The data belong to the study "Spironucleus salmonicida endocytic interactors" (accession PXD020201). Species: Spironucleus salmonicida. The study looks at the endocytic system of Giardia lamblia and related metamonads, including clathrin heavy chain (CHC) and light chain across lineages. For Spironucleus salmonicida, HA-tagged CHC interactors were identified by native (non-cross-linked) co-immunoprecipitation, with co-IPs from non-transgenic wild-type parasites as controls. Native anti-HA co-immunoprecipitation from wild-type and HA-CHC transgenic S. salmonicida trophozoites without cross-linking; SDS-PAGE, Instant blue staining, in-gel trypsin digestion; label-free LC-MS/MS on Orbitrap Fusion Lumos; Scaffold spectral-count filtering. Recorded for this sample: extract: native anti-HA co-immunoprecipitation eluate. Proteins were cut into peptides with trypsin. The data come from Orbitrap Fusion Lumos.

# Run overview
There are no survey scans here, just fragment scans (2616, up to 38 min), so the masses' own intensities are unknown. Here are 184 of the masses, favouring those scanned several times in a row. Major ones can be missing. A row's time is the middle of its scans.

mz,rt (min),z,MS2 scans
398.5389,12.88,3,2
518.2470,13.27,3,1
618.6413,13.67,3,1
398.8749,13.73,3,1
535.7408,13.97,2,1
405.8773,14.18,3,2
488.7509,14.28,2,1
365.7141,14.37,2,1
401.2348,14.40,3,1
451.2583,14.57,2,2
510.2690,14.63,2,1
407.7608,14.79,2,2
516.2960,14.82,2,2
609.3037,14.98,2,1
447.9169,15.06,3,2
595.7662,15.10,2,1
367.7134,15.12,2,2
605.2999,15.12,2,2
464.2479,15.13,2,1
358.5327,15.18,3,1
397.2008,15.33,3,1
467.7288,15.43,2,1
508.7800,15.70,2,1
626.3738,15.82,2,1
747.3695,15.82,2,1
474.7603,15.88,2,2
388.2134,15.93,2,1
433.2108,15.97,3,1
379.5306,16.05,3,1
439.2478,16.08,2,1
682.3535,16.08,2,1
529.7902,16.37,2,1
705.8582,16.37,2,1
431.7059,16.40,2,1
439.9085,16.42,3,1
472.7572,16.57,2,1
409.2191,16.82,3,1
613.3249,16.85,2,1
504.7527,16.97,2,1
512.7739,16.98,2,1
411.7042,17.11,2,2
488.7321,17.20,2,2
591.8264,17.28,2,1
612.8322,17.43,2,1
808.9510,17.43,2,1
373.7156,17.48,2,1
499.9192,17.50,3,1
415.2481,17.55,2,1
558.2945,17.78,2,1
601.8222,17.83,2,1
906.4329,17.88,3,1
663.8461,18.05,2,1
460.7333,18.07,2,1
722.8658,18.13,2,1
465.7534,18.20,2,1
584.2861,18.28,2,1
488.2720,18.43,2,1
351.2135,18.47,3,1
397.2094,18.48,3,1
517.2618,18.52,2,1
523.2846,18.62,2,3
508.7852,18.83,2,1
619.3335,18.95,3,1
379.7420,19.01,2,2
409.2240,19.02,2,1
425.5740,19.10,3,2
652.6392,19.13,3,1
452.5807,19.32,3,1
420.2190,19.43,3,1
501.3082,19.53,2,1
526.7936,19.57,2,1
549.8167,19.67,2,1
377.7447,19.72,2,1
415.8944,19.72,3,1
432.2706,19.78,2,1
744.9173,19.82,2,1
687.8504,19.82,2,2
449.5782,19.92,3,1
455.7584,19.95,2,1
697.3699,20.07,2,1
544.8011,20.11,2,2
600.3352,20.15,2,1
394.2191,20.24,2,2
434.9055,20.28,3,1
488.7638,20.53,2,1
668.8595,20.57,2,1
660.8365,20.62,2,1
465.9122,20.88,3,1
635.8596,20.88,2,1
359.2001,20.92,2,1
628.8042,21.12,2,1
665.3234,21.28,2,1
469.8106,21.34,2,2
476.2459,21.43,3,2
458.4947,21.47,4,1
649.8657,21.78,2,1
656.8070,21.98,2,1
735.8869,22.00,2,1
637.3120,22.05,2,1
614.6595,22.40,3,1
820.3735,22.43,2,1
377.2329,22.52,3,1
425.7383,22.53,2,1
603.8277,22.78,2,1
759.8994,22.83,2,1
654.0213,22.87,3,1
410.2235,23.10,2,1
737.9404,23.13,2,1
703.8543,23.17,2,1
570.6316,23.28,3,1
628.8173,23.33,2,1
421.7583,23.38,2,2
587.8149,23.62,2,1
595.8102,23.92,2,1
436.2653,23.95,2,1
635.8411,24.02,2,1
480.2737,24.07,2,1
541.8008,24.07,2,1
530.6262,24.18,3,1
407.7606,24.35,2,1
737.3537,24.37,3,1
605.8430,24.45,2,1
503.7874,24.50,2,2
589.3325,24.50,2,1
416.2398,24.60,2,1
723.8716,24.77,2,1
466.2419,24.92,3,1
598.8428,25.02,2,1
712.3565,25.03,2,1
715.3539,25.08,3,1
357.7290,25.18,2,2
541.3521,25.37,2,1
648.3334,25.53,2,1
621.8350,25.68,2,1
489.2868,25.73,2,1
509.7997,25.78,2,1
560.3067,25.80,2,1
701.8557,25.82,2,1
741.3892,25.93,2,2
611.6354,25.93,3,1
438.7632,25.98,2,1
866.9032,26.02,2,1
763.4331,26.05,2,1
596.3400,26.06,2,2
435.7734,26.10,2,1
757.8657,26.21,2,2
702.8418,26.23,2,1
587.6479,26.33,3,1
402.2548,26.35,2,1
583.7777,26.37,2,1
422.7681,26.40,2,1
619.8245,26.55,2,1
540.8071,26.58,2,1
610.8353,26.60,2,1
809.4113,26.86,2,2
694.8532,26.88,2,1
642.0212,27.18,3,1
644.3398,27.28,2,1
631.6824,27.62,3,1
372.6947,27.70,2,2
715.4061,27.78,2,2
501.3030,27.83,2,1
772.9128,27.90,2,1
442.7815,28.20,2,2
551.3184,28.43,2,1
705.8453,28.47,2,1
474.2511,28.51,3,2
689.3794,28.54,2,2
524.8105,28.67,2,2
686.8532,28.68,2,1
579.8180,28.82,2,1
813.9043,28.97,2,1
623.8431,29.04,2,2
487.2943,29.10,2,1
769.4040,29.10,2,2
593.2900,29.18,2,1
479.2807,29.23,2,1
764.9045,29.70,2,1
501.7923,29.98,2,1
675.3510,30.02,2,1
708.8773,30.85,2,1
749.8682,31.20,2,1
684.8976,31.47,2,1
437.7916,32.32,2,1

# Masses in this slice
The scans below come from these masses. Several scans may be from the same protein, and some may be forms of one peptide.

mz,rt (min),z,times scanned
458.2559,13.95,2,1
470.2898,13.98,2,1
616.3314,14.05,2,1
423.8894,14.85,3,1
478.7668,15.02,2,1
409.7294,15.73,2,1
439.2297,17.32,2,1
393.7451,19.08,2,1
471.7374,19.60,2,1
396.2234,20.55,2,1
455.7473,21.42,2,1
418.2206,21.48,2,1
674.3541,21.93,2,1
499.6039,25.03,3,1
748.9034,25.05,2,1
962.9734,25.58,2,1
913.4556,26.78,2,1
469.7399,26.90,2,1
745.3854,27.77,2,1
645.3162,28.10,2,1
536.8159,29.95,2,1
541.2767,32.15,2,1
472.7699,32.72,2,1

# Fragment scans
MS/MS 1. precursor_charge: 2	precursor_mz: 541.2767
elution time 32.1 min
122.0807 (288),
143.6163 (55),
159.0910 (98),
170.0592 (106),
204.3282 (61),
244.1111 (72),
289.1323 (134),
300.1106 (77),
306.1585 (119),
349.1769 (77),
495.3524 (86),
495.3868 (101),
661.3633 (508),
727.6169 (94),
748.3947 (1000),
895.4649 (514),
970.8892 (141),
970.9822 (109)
Best hit: WFSPEFLR
Estimated probability: 90%
Marked peaks: 748.39 -> y6; 895.46 -> y7; 661.36 -> y5; 306.16 -> a2; 159.09 -> imm W

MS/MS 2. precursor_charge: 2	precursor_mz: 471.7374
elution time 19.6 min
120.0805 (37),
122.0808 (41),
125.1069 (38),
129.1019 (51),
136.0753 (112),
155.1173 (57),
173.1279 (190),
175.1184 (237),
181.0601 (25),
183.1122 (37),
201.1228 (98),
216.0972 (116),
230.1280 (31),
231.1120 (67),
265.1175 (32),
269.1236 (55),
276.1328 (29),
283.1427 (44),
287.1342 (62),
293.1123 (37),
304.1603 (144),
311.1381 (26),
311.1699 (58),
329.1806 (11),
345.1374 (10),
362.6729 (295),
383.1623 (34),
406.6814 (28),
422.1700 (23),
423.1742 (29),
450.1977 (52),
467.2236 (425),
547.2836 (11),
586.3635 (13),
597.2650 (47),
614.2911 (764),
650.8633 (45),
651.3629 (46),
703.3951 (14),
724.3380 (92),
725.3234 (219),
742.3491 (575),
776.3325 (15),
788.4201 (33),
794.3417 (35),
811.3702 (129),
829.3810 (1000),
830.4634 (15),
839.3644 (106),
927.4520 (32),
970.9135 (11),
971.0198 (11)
Best hit: LSQFYER
Estimated probability: 99%
Marked peaks: 829.38 -> y6; 614.29 -> y4; 742.35 -> y5; 467.22 -> y3; 362.67 -> y5-H2O(2+); 175.12 -> y1; 725.32 -> y5-NH3; 173.13 -> a2; 304.16 -> y2; 811.37 -> y6-H2O; 216.10 -> SQ internal; 136.08 -> imm Y; 201.12 -> b2; 724.34 -> y5-H2O; 287.13 -> y2-NH3; 311.17 -> b3-H2O; 450.20 -> y3-NH3; 597.27 -> y4-NH3; 283.14 -> FY-CO internal; 120.08 -> imm F; 293.11 -> YE internal; 183.11 -> b2-H2O; 265.12 -> YE-CO internal; 276.13 -> QF internal; 406.68 -> y6-NH3(2+); 311.14 -> FY internal; 329.18 -> b3

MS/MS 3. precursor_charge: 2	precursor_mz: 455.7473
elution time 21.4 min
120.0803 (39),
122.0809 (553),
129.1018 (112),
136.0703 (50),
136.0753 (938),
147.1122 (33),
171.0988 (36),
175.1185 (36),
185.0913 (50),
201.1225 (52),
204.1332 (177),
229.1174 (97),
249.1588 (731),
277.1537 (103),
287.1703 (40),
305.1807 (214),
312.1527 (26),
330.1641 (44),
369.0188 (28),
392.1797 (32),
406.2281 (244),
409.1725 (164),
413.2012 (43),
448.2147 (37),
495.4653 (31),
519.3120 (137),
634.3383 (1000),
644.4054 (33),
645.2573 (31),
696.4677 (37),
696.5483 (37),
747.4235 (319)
Best hit: YLDITTGK
Estimated probability: 99%
Marked peaks: 634.34 -> y6; 136.08 -> imm Y; 249.16 -> a2; 747.42 -> y7; 406.23 -> y4; 305.18 -> y3; 204.13 -> y2; 519.31 -> y5; 129.10 -> y1-H2O; 277.15 -> b2; 229.12 -> LD internal; 201.12 -> LD-CO internal; 330.16 -> DIT internal; 287.17 -> y3-H2O; 147.11 -> y1; 392.18 -> b3; 312.15 -> DIT-H2O internal

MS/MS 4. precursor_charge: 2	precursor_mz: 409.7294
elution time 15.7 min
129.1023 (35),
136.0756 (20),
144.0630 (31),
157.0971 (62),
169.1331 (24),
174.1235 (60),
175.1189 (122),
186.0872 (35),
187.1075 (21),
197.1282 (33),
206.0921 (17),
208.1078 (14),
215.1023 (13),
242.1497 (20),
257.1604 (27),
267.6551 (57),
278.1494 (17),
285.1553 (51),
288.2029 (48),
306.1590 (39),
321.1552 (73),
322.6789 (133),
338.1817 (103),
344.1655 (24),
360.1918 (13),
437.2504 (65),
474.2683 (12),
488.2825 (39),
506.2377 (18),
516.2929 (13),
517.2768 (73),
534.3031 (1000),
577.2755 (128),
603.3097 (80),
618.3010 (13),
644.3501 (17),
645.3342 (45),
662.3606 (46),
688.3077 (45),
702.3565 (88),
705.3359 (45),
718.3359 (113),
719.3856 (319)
Best hit: VGQPVYR
Estimated probability: 99%
Marked peaks: 534.30 -> y4; 719.39 -> y6; 175.12 -> y1; 338.18 -> y2; 702.36 -> y6-NH3; 321.16 -> y2-NH3; 517.28 -> y4-NH3; 437.25 -> y3; 157.10 -> b2; 267.66 -> y4(2+); 285.16 -> b3; 662.36 -> y5; 645.33 -> y5-NH3; 129.10 -> a2; 186.09 -> GQ internal; 197.13 -> PV internal; 257.16 -> a3; 169.13 -> PV-CO internal; 136.08 -> imm Y; 516.29 -> y4-H2O; 360.19 -> y6(2+)

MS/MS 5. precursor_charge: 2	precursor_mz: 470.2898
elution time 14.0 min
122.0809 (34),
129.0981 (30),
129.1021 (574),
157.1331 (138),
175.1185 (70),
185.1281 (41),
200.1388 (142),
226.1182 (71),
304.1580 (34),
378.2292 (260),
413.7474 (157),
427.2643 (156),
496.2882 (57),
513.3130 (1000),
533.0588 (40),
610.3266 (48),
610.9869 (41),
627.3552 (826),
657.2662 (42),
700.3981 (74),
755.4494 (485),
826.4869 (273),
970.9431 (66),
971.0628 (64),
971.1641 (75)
Best hit: IAKNPQIR
Estimated probability: 99%
Marked peaks: 513.31 -> y4; 627.36 -> y5; 755.45 -> y6; 826.49 -> y7; 378.23 -> y6(2+); 413.75 -> y7(2+); 427.26 -> b4; 200.14 -> AK internal; 157.13 -> a2; 226.12 -> PQ internal; 175.12 -> y1; 496.29 -> y4-NH3; 610.33 -> y5-NH3; 185.13 -> b2

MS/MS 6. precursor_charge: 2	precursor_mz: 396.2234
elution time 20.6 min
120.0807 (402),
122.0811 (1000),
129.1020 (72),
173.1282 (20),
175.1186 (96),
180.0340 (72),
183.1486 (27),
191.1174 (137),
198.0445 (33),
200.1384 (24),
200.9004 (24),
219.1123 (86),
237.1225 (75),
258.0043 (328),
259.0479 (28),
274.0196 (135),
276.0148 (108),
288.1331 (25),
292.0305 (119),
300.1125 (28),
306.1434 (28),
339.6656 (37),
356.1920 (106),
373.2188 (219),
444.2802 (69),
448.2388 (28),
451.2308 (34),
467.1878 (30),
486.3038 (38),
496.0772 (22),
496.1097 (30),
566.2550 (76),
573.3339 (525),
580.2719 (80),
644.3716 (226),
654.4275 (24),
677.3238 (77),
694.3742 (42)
Best hit: FASLPTR
Estimated probability: 99%
Marked peaks: 573.33 -> y5; 120.08 -> imm F; 644.37 -> y6; 373.22 -> y3; 191.12 -> a2; 356.19 -> y3-NH3; 175.12 -> y1; 219.11 -> b2; 486.30 -> y4; 306.14 -> b3; 288.13 -> b3-H2O

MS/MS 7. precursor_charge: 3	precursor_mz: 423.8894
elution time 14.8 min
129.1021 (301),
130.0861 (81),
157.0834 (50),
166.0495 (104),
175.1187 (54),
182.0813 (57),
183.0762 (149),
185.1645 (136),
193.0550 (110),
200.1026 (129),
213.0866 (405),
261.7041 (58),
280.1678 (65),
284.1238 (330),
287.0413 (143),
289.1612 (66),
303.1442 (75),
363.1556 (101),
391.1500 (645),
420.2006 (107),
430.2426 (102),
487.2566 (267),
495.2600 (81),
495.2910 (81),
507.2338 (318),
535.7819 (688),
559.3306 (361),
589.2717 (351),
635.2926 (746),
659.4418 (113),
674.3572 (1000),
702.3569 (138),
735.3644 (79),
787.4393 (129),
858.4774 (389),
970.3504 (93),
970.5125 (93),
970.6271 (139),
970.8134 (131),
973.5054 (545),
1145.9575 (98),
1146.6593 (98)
Best hit: AQPDALDANKAR
Estimated probability: 99%
Marked peaks: 674.36 -> y6; 535.78 -> y10(2+); 973.51 -> y9; 213.09 -> PD internal; 858.48 -> y8; 559.33 -> y5; 284.12 -> PDA internal; 487.26 -> y9(2+); 183.08 -> b2-NH3; 200.10 -> b2; 787.44 -> y7; 280.17 -> y5(2+); 175.12 -> y1

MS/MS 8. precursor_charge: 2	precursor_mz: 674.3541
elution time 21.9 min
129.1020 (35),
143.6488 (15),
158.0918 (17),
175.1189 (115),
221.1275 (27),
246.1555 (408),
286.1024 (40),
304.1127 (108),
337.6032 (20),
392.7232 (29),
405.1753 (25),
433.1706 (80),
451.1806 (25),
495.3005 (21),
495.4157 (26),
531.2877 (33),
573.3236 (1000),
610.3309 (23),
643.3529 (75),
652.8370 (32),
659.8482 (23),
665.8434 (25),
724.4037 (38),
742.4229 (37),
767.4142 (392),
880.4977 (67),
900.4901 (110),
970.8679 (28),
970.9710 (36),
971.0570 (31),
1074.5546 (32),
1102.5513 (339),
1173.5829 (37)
Best hit: SDTFIPRGVEAR
Estimated probability: 99%
Marked peaks: 573.32 -> y10(2+); 246.16 -> y2; 767.41 -> y7-NH3; 1102.55 -> b10; 175.12 -> y1; 304.11 -> b3; 433.17 -> b4-H2O; 880.50 -> y8-NH3; 286.10 -> b3-H2O; 1173.58 -> b11; 531.29 -> y5; 1074.55 -> a10; 392.72 -> y7(2+); 451.18 -> b4; 665.84 -> p-NH3(2+); 610.33 -> PRGVEA internal; 158.09 -> y1-NH3

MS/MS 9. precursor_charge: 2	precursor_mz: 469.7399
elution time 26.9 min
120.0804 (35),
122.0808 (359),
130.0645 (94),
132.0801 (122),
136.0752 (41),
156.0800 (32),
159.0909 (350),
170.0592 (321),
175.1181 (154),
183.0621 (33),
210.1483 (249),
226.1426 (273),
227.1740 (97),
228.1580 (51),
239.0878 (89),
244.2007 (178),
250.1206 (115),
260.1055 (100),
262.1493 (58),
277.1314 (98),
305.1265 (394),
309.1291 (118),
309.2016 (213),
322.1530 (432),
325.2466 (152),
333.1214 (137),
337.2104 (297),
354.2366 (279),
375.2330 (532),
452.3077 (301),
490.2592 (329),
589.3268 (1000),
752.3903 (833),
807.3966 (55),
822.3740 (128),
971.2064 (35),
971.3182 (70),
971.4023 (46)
Best hit: WYVDLSR
Estimated probability: 99%
Marked peaks: 589.33 -> y5; 752.39 -> y6; 375.23 -> y3; 322.15 -> a2; 159.09 -> imm W; 490.26 -> y4; 175.12 -> y1; 262.15 -> y2; 136.08 -> imm Y

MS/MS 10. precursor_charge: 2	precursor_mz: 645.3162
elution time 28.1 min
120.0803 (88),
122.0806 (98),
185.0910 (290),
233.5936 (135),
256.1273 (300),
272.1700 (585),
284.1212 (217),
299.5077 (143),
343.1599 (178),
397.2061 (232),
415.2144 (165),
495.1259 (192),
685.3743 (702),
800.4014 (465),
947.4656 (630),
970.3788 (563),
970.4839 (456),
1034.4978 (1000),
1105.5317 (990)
Best hit: SPASFDQWVPR
Estimated probability: 99%
Marked peaks: 1034.50 -> y8; 1105.53 -> y9; 685.37 -> y5; 947.47 -> y7; 272.17 -> y2; 800.40 -> y6; 256.13 -> b3; 185.09 -> b2; 343.16 -> b4; 120.08 -> imm F

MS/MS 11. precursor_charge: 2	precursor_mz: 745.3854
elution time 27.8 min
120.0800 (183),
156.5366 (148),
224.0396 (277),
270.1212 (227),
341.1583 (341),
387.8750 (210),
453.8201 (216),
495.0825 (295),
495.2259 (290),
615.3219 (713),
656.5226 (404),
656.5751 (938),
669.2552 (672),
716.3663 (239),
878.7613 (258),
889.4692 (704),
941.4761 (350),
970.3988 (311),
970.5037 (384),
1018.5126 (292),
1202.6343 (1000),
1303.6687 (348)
Best hit: WTALESGEIGSIAR
Estimated probability: 90%
Marked peaks: 1202.63 -> y12; 889.47 -> y9; 1303.67 -> y13; 341.16 -> b3-H2O; 1018.51 -> y10; 270.12 -> b2-H2O

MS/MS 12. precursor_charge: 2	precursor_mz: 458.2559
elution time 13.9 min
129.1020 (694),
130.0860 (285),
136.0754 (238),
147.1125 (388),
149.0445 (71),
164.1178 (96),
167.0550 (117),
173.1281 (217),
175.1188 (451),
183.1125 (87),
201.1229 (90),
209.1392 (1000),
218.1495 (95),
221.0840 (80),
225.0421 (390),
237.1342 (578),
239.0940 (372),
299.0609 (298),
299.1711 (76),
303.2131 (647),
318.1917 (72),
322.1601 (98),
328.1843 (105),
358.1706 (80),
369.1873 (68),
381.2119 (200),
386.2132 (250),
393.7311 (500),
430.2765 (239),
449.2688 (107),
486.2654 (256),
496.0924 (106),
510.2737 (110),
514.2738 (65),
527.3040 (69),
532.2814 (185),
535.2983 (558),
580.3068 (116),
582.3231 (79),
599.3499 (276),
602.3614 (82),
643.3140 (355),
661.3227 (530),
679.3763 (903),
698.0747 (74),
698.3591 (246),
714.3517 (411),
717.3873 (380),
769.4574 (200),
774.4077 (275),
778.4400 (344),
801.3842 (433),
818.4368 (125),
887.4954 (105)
Best hit: HVVAQYAK
Estimated probability: 99%
Marked peaks: 209.14 -> a2; 679.38 -> y6; 129.10 -> y1-H2O; 237.13 -> b2; 535.30 -> b5; 147.11 -> y1; 778.44 -> y7; 130.09 -> y1-NH3; 698.36 -> b6; 136.08 -> imm Y; 381.21 -> y3; 580.31 -> y5; 218.15 -> y2; 201.12 -> y2-NH3; 299.17 -> VAQ internal; 318.19 -> b3-H2O

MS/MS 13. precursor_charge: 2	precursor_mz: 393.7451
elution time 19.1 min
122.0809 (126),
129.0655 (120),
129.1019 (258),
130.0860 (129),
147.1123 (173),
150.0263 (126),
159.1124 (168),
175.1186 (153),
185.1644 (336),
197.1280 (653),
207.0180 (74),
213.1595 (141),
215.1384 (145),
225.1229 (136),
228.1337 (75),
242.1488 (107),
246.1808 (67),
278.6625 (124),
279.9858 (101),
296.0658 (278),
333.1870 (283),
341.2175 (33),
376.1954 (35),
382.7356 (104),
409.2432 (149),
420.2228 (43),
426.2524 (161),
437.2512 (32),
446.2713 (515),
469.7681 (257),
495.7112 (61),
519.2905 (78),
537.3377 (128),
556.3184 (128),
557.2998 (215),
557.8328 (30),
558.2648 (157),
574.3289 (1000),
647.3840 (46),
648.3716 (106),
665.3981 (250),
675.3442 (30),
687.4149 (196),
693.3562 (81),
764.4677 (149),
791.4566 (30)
Best hit: VLQIASR
Estimated probability: 98%
Marked peaks: 574.33 -> y5; 446.27 -> y4; 185.16 -> a2; 333.19 -> y3; 557.30 -> y5-NH3; 687.41 -> y6; 175.12 -> y1; 213.16 -> b2; 556.32 -> y5-H2O; 278.66 -> y5-H2O(2+); 242.15 -> LQ internal; 341.22 -> b3

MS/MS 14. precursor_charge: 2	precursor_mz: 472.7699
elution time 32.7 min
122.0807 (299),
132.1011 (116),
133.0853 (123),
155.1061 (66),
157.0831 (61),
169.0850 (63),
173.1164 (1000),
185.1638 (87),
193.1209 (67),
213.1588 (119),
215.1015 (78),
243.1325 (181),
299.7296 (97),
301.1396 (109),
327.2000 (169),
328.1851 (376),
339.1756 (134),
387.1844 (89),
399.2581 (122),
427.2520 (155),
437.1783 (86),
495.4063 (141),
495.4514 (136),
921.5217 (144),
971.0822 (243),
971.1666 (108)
Best hit: IVDVLGSEL
Estimated probability: 75%
Other contenders: anything else, probability 25%
Marked peaks: 328.19 -> b3; 243.13 -> y2-H2O; 427.25 -> b4; 399.26 -> a4; 213.16 -> b2; 132.10 -> y1; 387.18 -> y4-H2O; 185.16 -> a2

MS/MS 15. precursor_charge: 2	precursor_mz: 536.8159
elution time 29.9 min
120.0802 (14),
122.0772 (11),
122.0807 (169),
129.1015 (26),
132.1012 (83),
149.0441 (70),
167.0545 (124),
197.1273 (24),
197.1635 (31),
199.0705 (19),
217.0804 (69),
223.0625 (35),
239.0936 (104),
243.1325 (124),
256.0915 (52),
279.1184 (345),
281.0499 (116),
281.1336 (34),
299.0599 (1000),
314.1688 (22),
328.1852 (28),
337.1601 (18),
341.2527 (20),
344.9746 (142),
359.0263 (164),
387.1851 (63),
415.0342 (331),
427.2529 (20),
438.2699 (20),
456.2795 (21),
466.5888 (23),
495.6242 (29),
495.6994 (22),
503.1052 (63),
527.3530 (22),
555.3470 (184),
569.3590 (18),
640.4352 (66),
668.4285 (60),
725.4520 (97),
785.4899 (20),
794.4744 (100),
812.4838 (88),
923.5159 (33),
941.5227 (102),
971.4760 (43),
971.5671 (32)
Best hit: KIVDVLGSEL
Estimated probability: 99%
Marked peaks: 555.35 -> b5; 243.13 -> y2-H2O; 941.52 -> b9; 794.47 -> b8-H2O; 725.45 -> b7; 812.48 -> b8; 132.10 -> y1; 640.44 -> a6; 387.19 -> y4-H2O; 668.43 -> b6; 923.52 -> b9-H2O; 328.19 -> IVD internal; 314.17 -> VDV internal; 527.35 -> a5; 456.28 -> b4; 341.25 -> b3; 427.25 -> IVDV internal; 438.27 -> b4-H2O

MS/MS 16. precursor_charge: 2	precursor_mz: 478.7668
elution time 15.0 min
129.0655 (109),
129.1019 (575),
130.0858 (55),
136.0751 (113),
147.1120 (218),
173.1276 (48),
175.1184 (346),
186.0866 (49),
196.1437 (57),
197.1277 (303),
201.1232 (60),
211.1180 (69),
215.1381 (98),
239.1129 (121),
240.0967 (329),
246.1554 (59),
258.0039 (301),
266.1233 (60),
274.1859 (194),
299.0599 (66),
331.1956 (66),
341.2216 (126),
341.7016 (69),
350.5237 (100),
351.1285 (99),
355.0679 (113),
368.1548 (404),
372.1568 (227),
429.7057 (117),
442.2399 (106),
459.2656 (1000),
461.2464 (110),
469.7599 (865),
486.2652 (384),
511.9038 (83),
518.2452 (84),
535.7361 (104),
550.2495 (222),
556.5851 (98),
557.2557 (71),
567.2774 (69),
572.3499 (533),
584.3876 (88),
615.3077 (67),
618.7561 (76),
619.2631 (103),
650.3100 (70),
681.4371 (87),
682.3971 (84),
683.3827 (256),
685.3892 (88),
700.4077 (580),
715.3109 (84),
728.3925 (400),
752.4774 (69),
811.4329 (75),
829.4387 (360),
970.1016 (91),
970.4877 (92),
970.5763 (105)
Best hit: QQQIGQVR
Estimated probability: 95%
Marked peaks: 459.27 -> y4; 469.76 -> p-H2O(2+); 700.41 -> y6; 572.35 -> y5; 368.15 -> b3-NH3; 175.12 -> y1; 240.10 -> b2-NH3; 683.38 -> y6-NH3; 274.19 -> y2; 239.11 -> b2-H2O; 442.24 -> y4-NH3; 811.43 -> y7-NH3; 186.09 -> GQ internal

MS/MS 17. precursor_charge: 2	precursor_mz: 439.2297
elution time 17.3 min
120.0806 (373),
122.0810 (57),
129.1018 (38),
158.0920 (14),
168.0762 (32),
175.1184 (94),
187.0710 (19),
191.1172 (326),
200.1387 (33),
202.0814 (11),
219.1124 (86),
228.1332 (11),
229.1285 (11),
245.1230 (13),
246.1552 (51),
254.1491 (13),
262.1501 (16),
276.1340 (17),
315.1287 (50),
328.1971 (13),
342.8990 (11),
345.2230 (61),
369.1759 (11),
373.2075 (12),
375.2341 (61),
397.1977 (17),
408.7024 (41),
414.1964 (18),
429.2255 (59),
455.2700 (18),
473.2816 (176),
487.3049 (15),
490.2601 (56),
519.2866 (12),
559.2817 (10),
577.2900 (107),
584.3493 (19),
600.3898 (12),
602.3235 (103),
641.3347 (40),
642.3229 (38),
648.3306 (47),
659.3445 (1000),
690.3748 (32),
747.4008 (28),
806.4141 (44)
Best hit: AFGEQVAR
Estimated probability: 99%
Marked peaks: 659.34 -> y6; 120.08 -> imm F; 191.12 -> a2; 473.28 -> y4; 602.32 -> y5; 175.12 -> y1; 219.11 -> b2; 345.22 -> y3; 246.16 -> y2; 315.13 -> GEQ internal; 806.41 -> y7; 641.33 -> y6-H2O; 642.32 -> y6-NH3; 200.14 -> QV-CO internal; 187.07 -> GE internal; 414.20 -> GEQV internal; 455.27 -> y4-H2O; 276.13 -> b3; 158.09 -> y1-NH3; 328.20 -> y3-NH3; 228.13 -> QV internal; 229.13 -> y2-NH3

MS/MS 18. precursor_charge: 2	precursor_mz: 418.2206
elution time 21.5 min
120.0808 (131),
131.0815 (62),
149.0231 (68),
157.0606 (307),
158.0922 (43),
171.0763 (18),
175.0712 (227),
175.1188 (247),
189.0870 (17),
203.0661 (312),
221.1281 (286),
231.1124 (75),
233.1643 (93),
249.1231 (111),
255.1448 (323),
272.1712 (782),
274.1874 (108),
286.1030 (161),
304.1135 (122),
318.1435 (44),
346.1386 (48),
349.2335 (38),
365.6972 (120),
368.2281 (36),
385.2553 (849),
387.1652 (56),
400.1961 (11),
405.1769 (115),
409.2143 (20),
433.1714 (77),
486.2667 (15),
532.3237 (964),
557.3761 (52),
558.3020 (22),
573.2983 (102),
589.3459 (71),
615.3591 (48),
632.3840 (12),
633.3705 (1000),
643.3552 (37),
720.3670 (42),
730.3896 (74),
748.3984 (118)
Best hit: SDTFIPR
Estimated probability: 99%
Marked peaks: 633.37 -> y5; 532.32 -> y4; 385.26 -> y3; 272.17 -> y2; 255.14 -> y2-NH3; 203.07 -> b2; 221.13 -> TF-CO internal; 175.12 -> y1; 175.07 -> a2; 286.10 -> b3-H2O; 120.08 -> imm F; 304.11 -> b3; 365.70 -> y6-H2O(2+); 748.40 -> y6; 249.12 -> TF internal; 433.17 -> b4-H2O; 231.11 -> TF-H2O internal; 730.39 -> y6-H2O; 615.36 -> y5-H2O; 158.09 -> y1-NH3; 368.23 -> y3-NH3; 409.21 -> p-H2O(2+)

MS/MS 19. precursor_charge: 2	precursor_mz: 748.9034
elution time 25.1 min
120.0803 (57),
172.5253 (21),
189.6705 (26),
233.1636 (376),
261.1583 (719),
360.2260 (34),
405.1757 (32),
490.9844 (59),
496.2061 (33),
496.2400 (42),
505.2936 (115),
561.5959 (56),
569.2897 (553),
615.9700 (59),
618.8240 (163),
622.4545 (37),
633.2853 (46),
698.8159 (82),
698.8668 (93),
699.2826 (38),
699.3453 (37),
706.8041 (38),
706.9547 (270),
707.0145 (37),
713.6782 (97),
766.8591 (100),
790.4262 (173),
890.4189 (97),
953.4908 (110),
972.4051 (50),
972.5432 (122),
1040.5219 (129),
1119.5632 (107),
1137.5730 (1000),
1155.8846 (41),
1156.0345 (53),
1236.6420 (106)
Best hit: LFVPSYGIDKETK
Estimated probability: 99%
Marked peaks: 1137.57 -> y10; 261.16 -> b2; 569.29 -> y10(2+); 233.16 -> a2; 790.43 -> y7; 618.82 -> y11(2+); 1040.52 -> y9; 505.29 -> y4; 953.49 -> y8; 1119.56 -> y10-H2O; 1236.64 -> y11; 120.08 -> imm F; 633.29 -> PSYGID internal; 360.23 -> b3; 405.18 -> PSYG internal

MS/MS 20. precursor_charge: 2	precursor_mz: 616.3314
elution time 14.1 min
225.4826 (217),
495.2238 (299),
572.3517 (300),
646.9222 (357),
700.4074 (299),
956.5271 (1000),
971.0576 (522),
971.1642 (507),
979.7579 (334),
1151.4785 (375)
Best hit: M[Oxidation]KQQQIGQVR
Estimated probability: 90%
Marked peaks: 956.53 -> y8; 572.35 -> y5; 700.41 -> y6

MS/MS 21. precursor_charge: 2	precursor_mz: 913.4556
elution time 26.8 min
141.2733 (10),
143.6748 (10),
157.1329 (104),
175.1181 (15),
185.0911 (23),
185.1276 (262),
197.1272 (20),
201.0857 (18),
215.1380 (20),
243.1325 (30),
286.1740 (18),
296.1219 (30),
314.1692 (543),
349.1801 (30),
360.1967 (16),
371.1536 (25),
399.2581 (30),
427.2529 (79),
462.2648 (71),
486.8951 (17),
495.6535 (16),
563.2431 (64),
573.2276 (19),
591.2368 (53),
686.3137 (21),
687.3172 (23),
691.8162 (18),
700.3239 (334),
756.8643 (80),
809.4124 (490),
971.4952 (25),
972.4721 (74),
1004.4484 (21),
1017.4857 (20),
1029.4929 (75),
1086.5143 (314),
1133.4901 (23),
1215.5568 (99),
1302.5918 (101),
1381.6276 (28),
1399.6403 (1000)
Best hit: LAELPSEGGYPSYLSSR
Estimated probability: 99%
Marked peaks: 1399.64 -> y13; 314.17 -> b3; 809.41 -> y7; 700.32 -> y13(2+); 1086.51 -> y10; 185.13 -> b2; 157.13 -> a2; 1302.59 -> y12; 1215.56 -> y11; 756.86 -> y14(2+); 427.25 -> b4; 1029.49 -> y9; 972.47 -> y8; 462.26 -> y4; 591.24 -> PSEGGY internal; 349.18 -> y3; 399.26 -> a4; 243.13 -> EL internal; 1381.63 -> y13-H2O; 371.15 -> PSEG internal; 185.09 -> PS internal; 215.14 -> EL-CO internal; 1017.49 -> b10; 201.09 -> AE internal; 691.82 -> y13-NH3(2+); 286.17 -> a3; 175.12 -> y1
Likely also present: VIGM[Oxidation]YIEGFNPNDGQR, charge 2, m/z 913.43; its peaks: 360.20 -> y3; 686.31 -> y6; 1004.45 -> y9; 1133.49 -> y10

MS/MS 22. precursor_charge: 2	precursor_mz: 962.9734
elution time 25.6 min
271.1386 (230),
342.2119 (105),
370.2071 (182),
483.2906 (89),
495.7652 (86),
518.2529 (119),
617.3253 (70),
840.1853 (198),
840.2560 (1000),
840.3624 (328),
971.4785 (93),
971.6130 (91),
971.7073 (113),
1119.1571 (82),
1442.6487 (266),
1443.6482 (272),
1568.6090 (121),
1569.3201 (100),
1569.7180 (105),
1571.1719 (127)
Best hit: VGNVISQGDFYGAVQENK
Estimated probability: 90%
Marked peaks: 1443.65 -> y13 M+1; 1442.65 -> y13; 271.14 -> b3; 370.21 -> b4; 518.25 -> y4; 342.21 -> a4; 483.29 -> b5; 617.33 -> y5

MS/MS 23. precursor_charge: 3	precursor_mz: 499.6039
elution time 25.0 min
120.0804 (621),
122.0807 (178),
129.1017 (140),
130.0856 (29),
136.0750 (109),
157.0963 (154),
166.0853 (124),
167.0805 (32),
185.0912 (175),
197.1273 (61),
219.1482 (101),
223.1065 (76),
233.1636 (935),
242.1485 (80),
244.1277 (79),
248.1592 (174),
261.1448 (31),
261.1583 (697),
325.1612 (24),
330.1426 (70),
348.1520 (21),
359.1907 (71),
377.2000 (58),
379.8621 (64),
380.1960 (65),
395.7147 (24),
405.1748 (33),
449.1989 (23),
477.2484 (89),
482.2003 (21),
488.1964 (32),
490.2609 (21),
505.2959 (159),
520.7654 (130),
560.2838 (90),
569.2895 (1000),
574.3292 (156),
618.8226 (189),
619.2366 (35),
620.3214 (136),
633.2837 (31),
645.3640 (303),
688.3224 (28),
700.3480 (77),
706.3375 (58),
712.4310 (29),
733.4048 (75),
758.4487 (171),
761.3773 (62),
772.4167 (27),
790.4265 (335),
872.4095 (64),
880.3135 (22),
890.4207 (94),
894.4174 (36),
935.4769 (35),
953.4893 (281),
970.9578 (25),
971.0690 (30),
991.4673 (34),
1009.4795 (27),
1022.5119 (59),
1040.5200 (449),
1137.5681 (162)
The same neutral mass as scan 19, at another charge and at about the same time. Shared peaks include that scan's b2, y4, y7, y8, y9, y10, y10(2+) and y11(2+).
Best hit: LFVPSYGIDKETK
Estimated probability: 99%
Marked peaks: 569.29 -> y10(2+); 233.16 -> a2; 261.16 -> b2; 120.08 -> imm F; 1040.52 -> y9; 790.43 -> y7; 953.49 -> y8; 618.82 -> y11(2+); 185.09 -> PS internal; 248.16 -> y2; 1137.57 -> y10; 505.30 -> y4; 157.10 -> PS-CO internal; 129.10 -> y1-H2O; 620.32 -> y5; 520.77 -> y9(2+); 136.08 -> imm Y; 560.28 -> y10-H2O(2+); 477.25 -> y8(2+); 244.13 -> DK internal; 733.40 -> y6; 359.19 -> y3-H2O; 330.14 -> PSY-H2O internal; 380.20 -> y10(3+) M+1; 379.86 -> y10(3+); 197.13 -> VP internal; 1022.51 -> y9-H2O; 377.20 -> y3; 935.48 -> y8-H2O; 405.17 -> PSYG internal; 167.08 -> PS-H2O internal; 633.28 -> PSYGID internal; 130.09 -> y1-NH3; 772.42 -> y7-H2O; 395.71 -> y7(2+); 449.20 -> YGID internal; 348.15 -> PSY internal

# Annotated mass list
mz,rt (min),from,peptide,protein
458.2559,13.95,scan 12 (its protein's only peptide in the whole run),HVVAQYAK,Axoneme central apparatus protein (V6M803) (rests on one peptide)
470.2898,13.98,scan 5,IAKNPQIR,Uncharacterized protein (V6LUT2)
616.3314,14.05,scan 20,M[Oxidation]KQQQIGQVR,Spindle pole body component (V6LGS8)
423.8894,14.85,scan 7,AQPDALDANKAR,Uncharacterized protein (A0A9P8LKU3)
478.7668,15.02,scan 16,QQQIGQVR,Spindle pole body component (V6LGS8)
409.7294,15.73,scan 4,VGQPVYR,H(+)-transporting two-sector ATPase (V6LVP9)
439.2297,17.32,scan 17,AFGEQVAR,Uncharacterized protein (V6LRV8)
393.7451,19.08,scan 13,VLQIASR,Uncharacterized protein (V6LRV8)
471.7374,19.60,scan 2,LSQFYER,H(+)-transporting two-sector ATPase (V6LVP9)
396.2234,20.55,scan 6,FASLPTR,Uncharacterized protein (A0A9P8LKU3)
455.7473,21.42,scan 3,YLDITTGK,Uncharacterized protein (V6LRV8)
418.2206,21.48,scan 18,SDTFIPR,H(+)-transporting two-sector ATPase (V6LVP9)
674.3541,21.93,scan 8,SDTFIPRGVEAR,H(+)-transporting two-sector ATPase (V6LVP9)
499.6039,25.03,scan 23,LFVPSYGIDKETK,H(+)-transporting two-sector ATPase (V6LVP9)
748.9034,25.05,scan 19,LFVPSYGIDKETK,H(+)-transporting two-sector ATPase (V6LVP9)
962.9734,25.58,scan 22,VGNVISQGDFYGAVQENK,H(+)-transporting two-sector ATPase (V6LVP9)
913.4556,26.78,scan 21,LAELPSEGGYPSYLSSR,H(+)-transporting two-sector ATPase (V6LVP9)
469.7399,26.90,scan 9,WYVDLSR,H(+)-transporting two-sector ATPase (V6LVP9)
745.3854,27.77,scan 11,WTALESGEIGSIAR,Uncharacterized protein (V6LRV8)
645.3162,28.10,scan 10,SPASFDQWVPR,Uncharacterized protein (A0A9P8LKU3)
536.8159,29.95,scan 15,KIVDVLGSEL,H(+)-transporting two-sector ATPase (V6LVP9)
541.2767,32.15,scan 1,WFSPEFLR,H(+)-transporting two-sector ATPase (V6LVP9)
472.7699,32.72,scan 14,IVDVLGSEL (uncertain),"H(+)-transporting two-sector ATPase (V6LVP9), if the peptide is right"

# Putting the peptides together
- Scans 1, 2, 4, 8, 9, 15, 18, 19, 21, 22 and 23: 10 peptides of H(+)-transporting two-sector ATPase (SS50377_11106, V6LVP9). These scans cover residues 61-67, 108-119, 127-133, 138-155, 161-173, 401-424, 499-506 and 633-642 of its 642 residues. Scan 14 may belong here too.
- Scans 3, 11, 13 and 17: 4 peptides of Uncharacterized protein (SS50377_12628, V6LRV8). These scans cover residues 413-426, 462-468, 488-495 and 569-576 of its 606 residues.
- Scans 6, 7 and 10: 3 peptides of Uncharacterized protein (SS50377_27961, A0A9P8LKU3). These scans cover residues 192-203, 221-231 and 303-309 of its 614 residues.
- Scans 16 and 20: 2 peptides of Spindle pole body component (SS50377_16766, V6LGS8). These scans cover residues 616-625 of its 666 residues.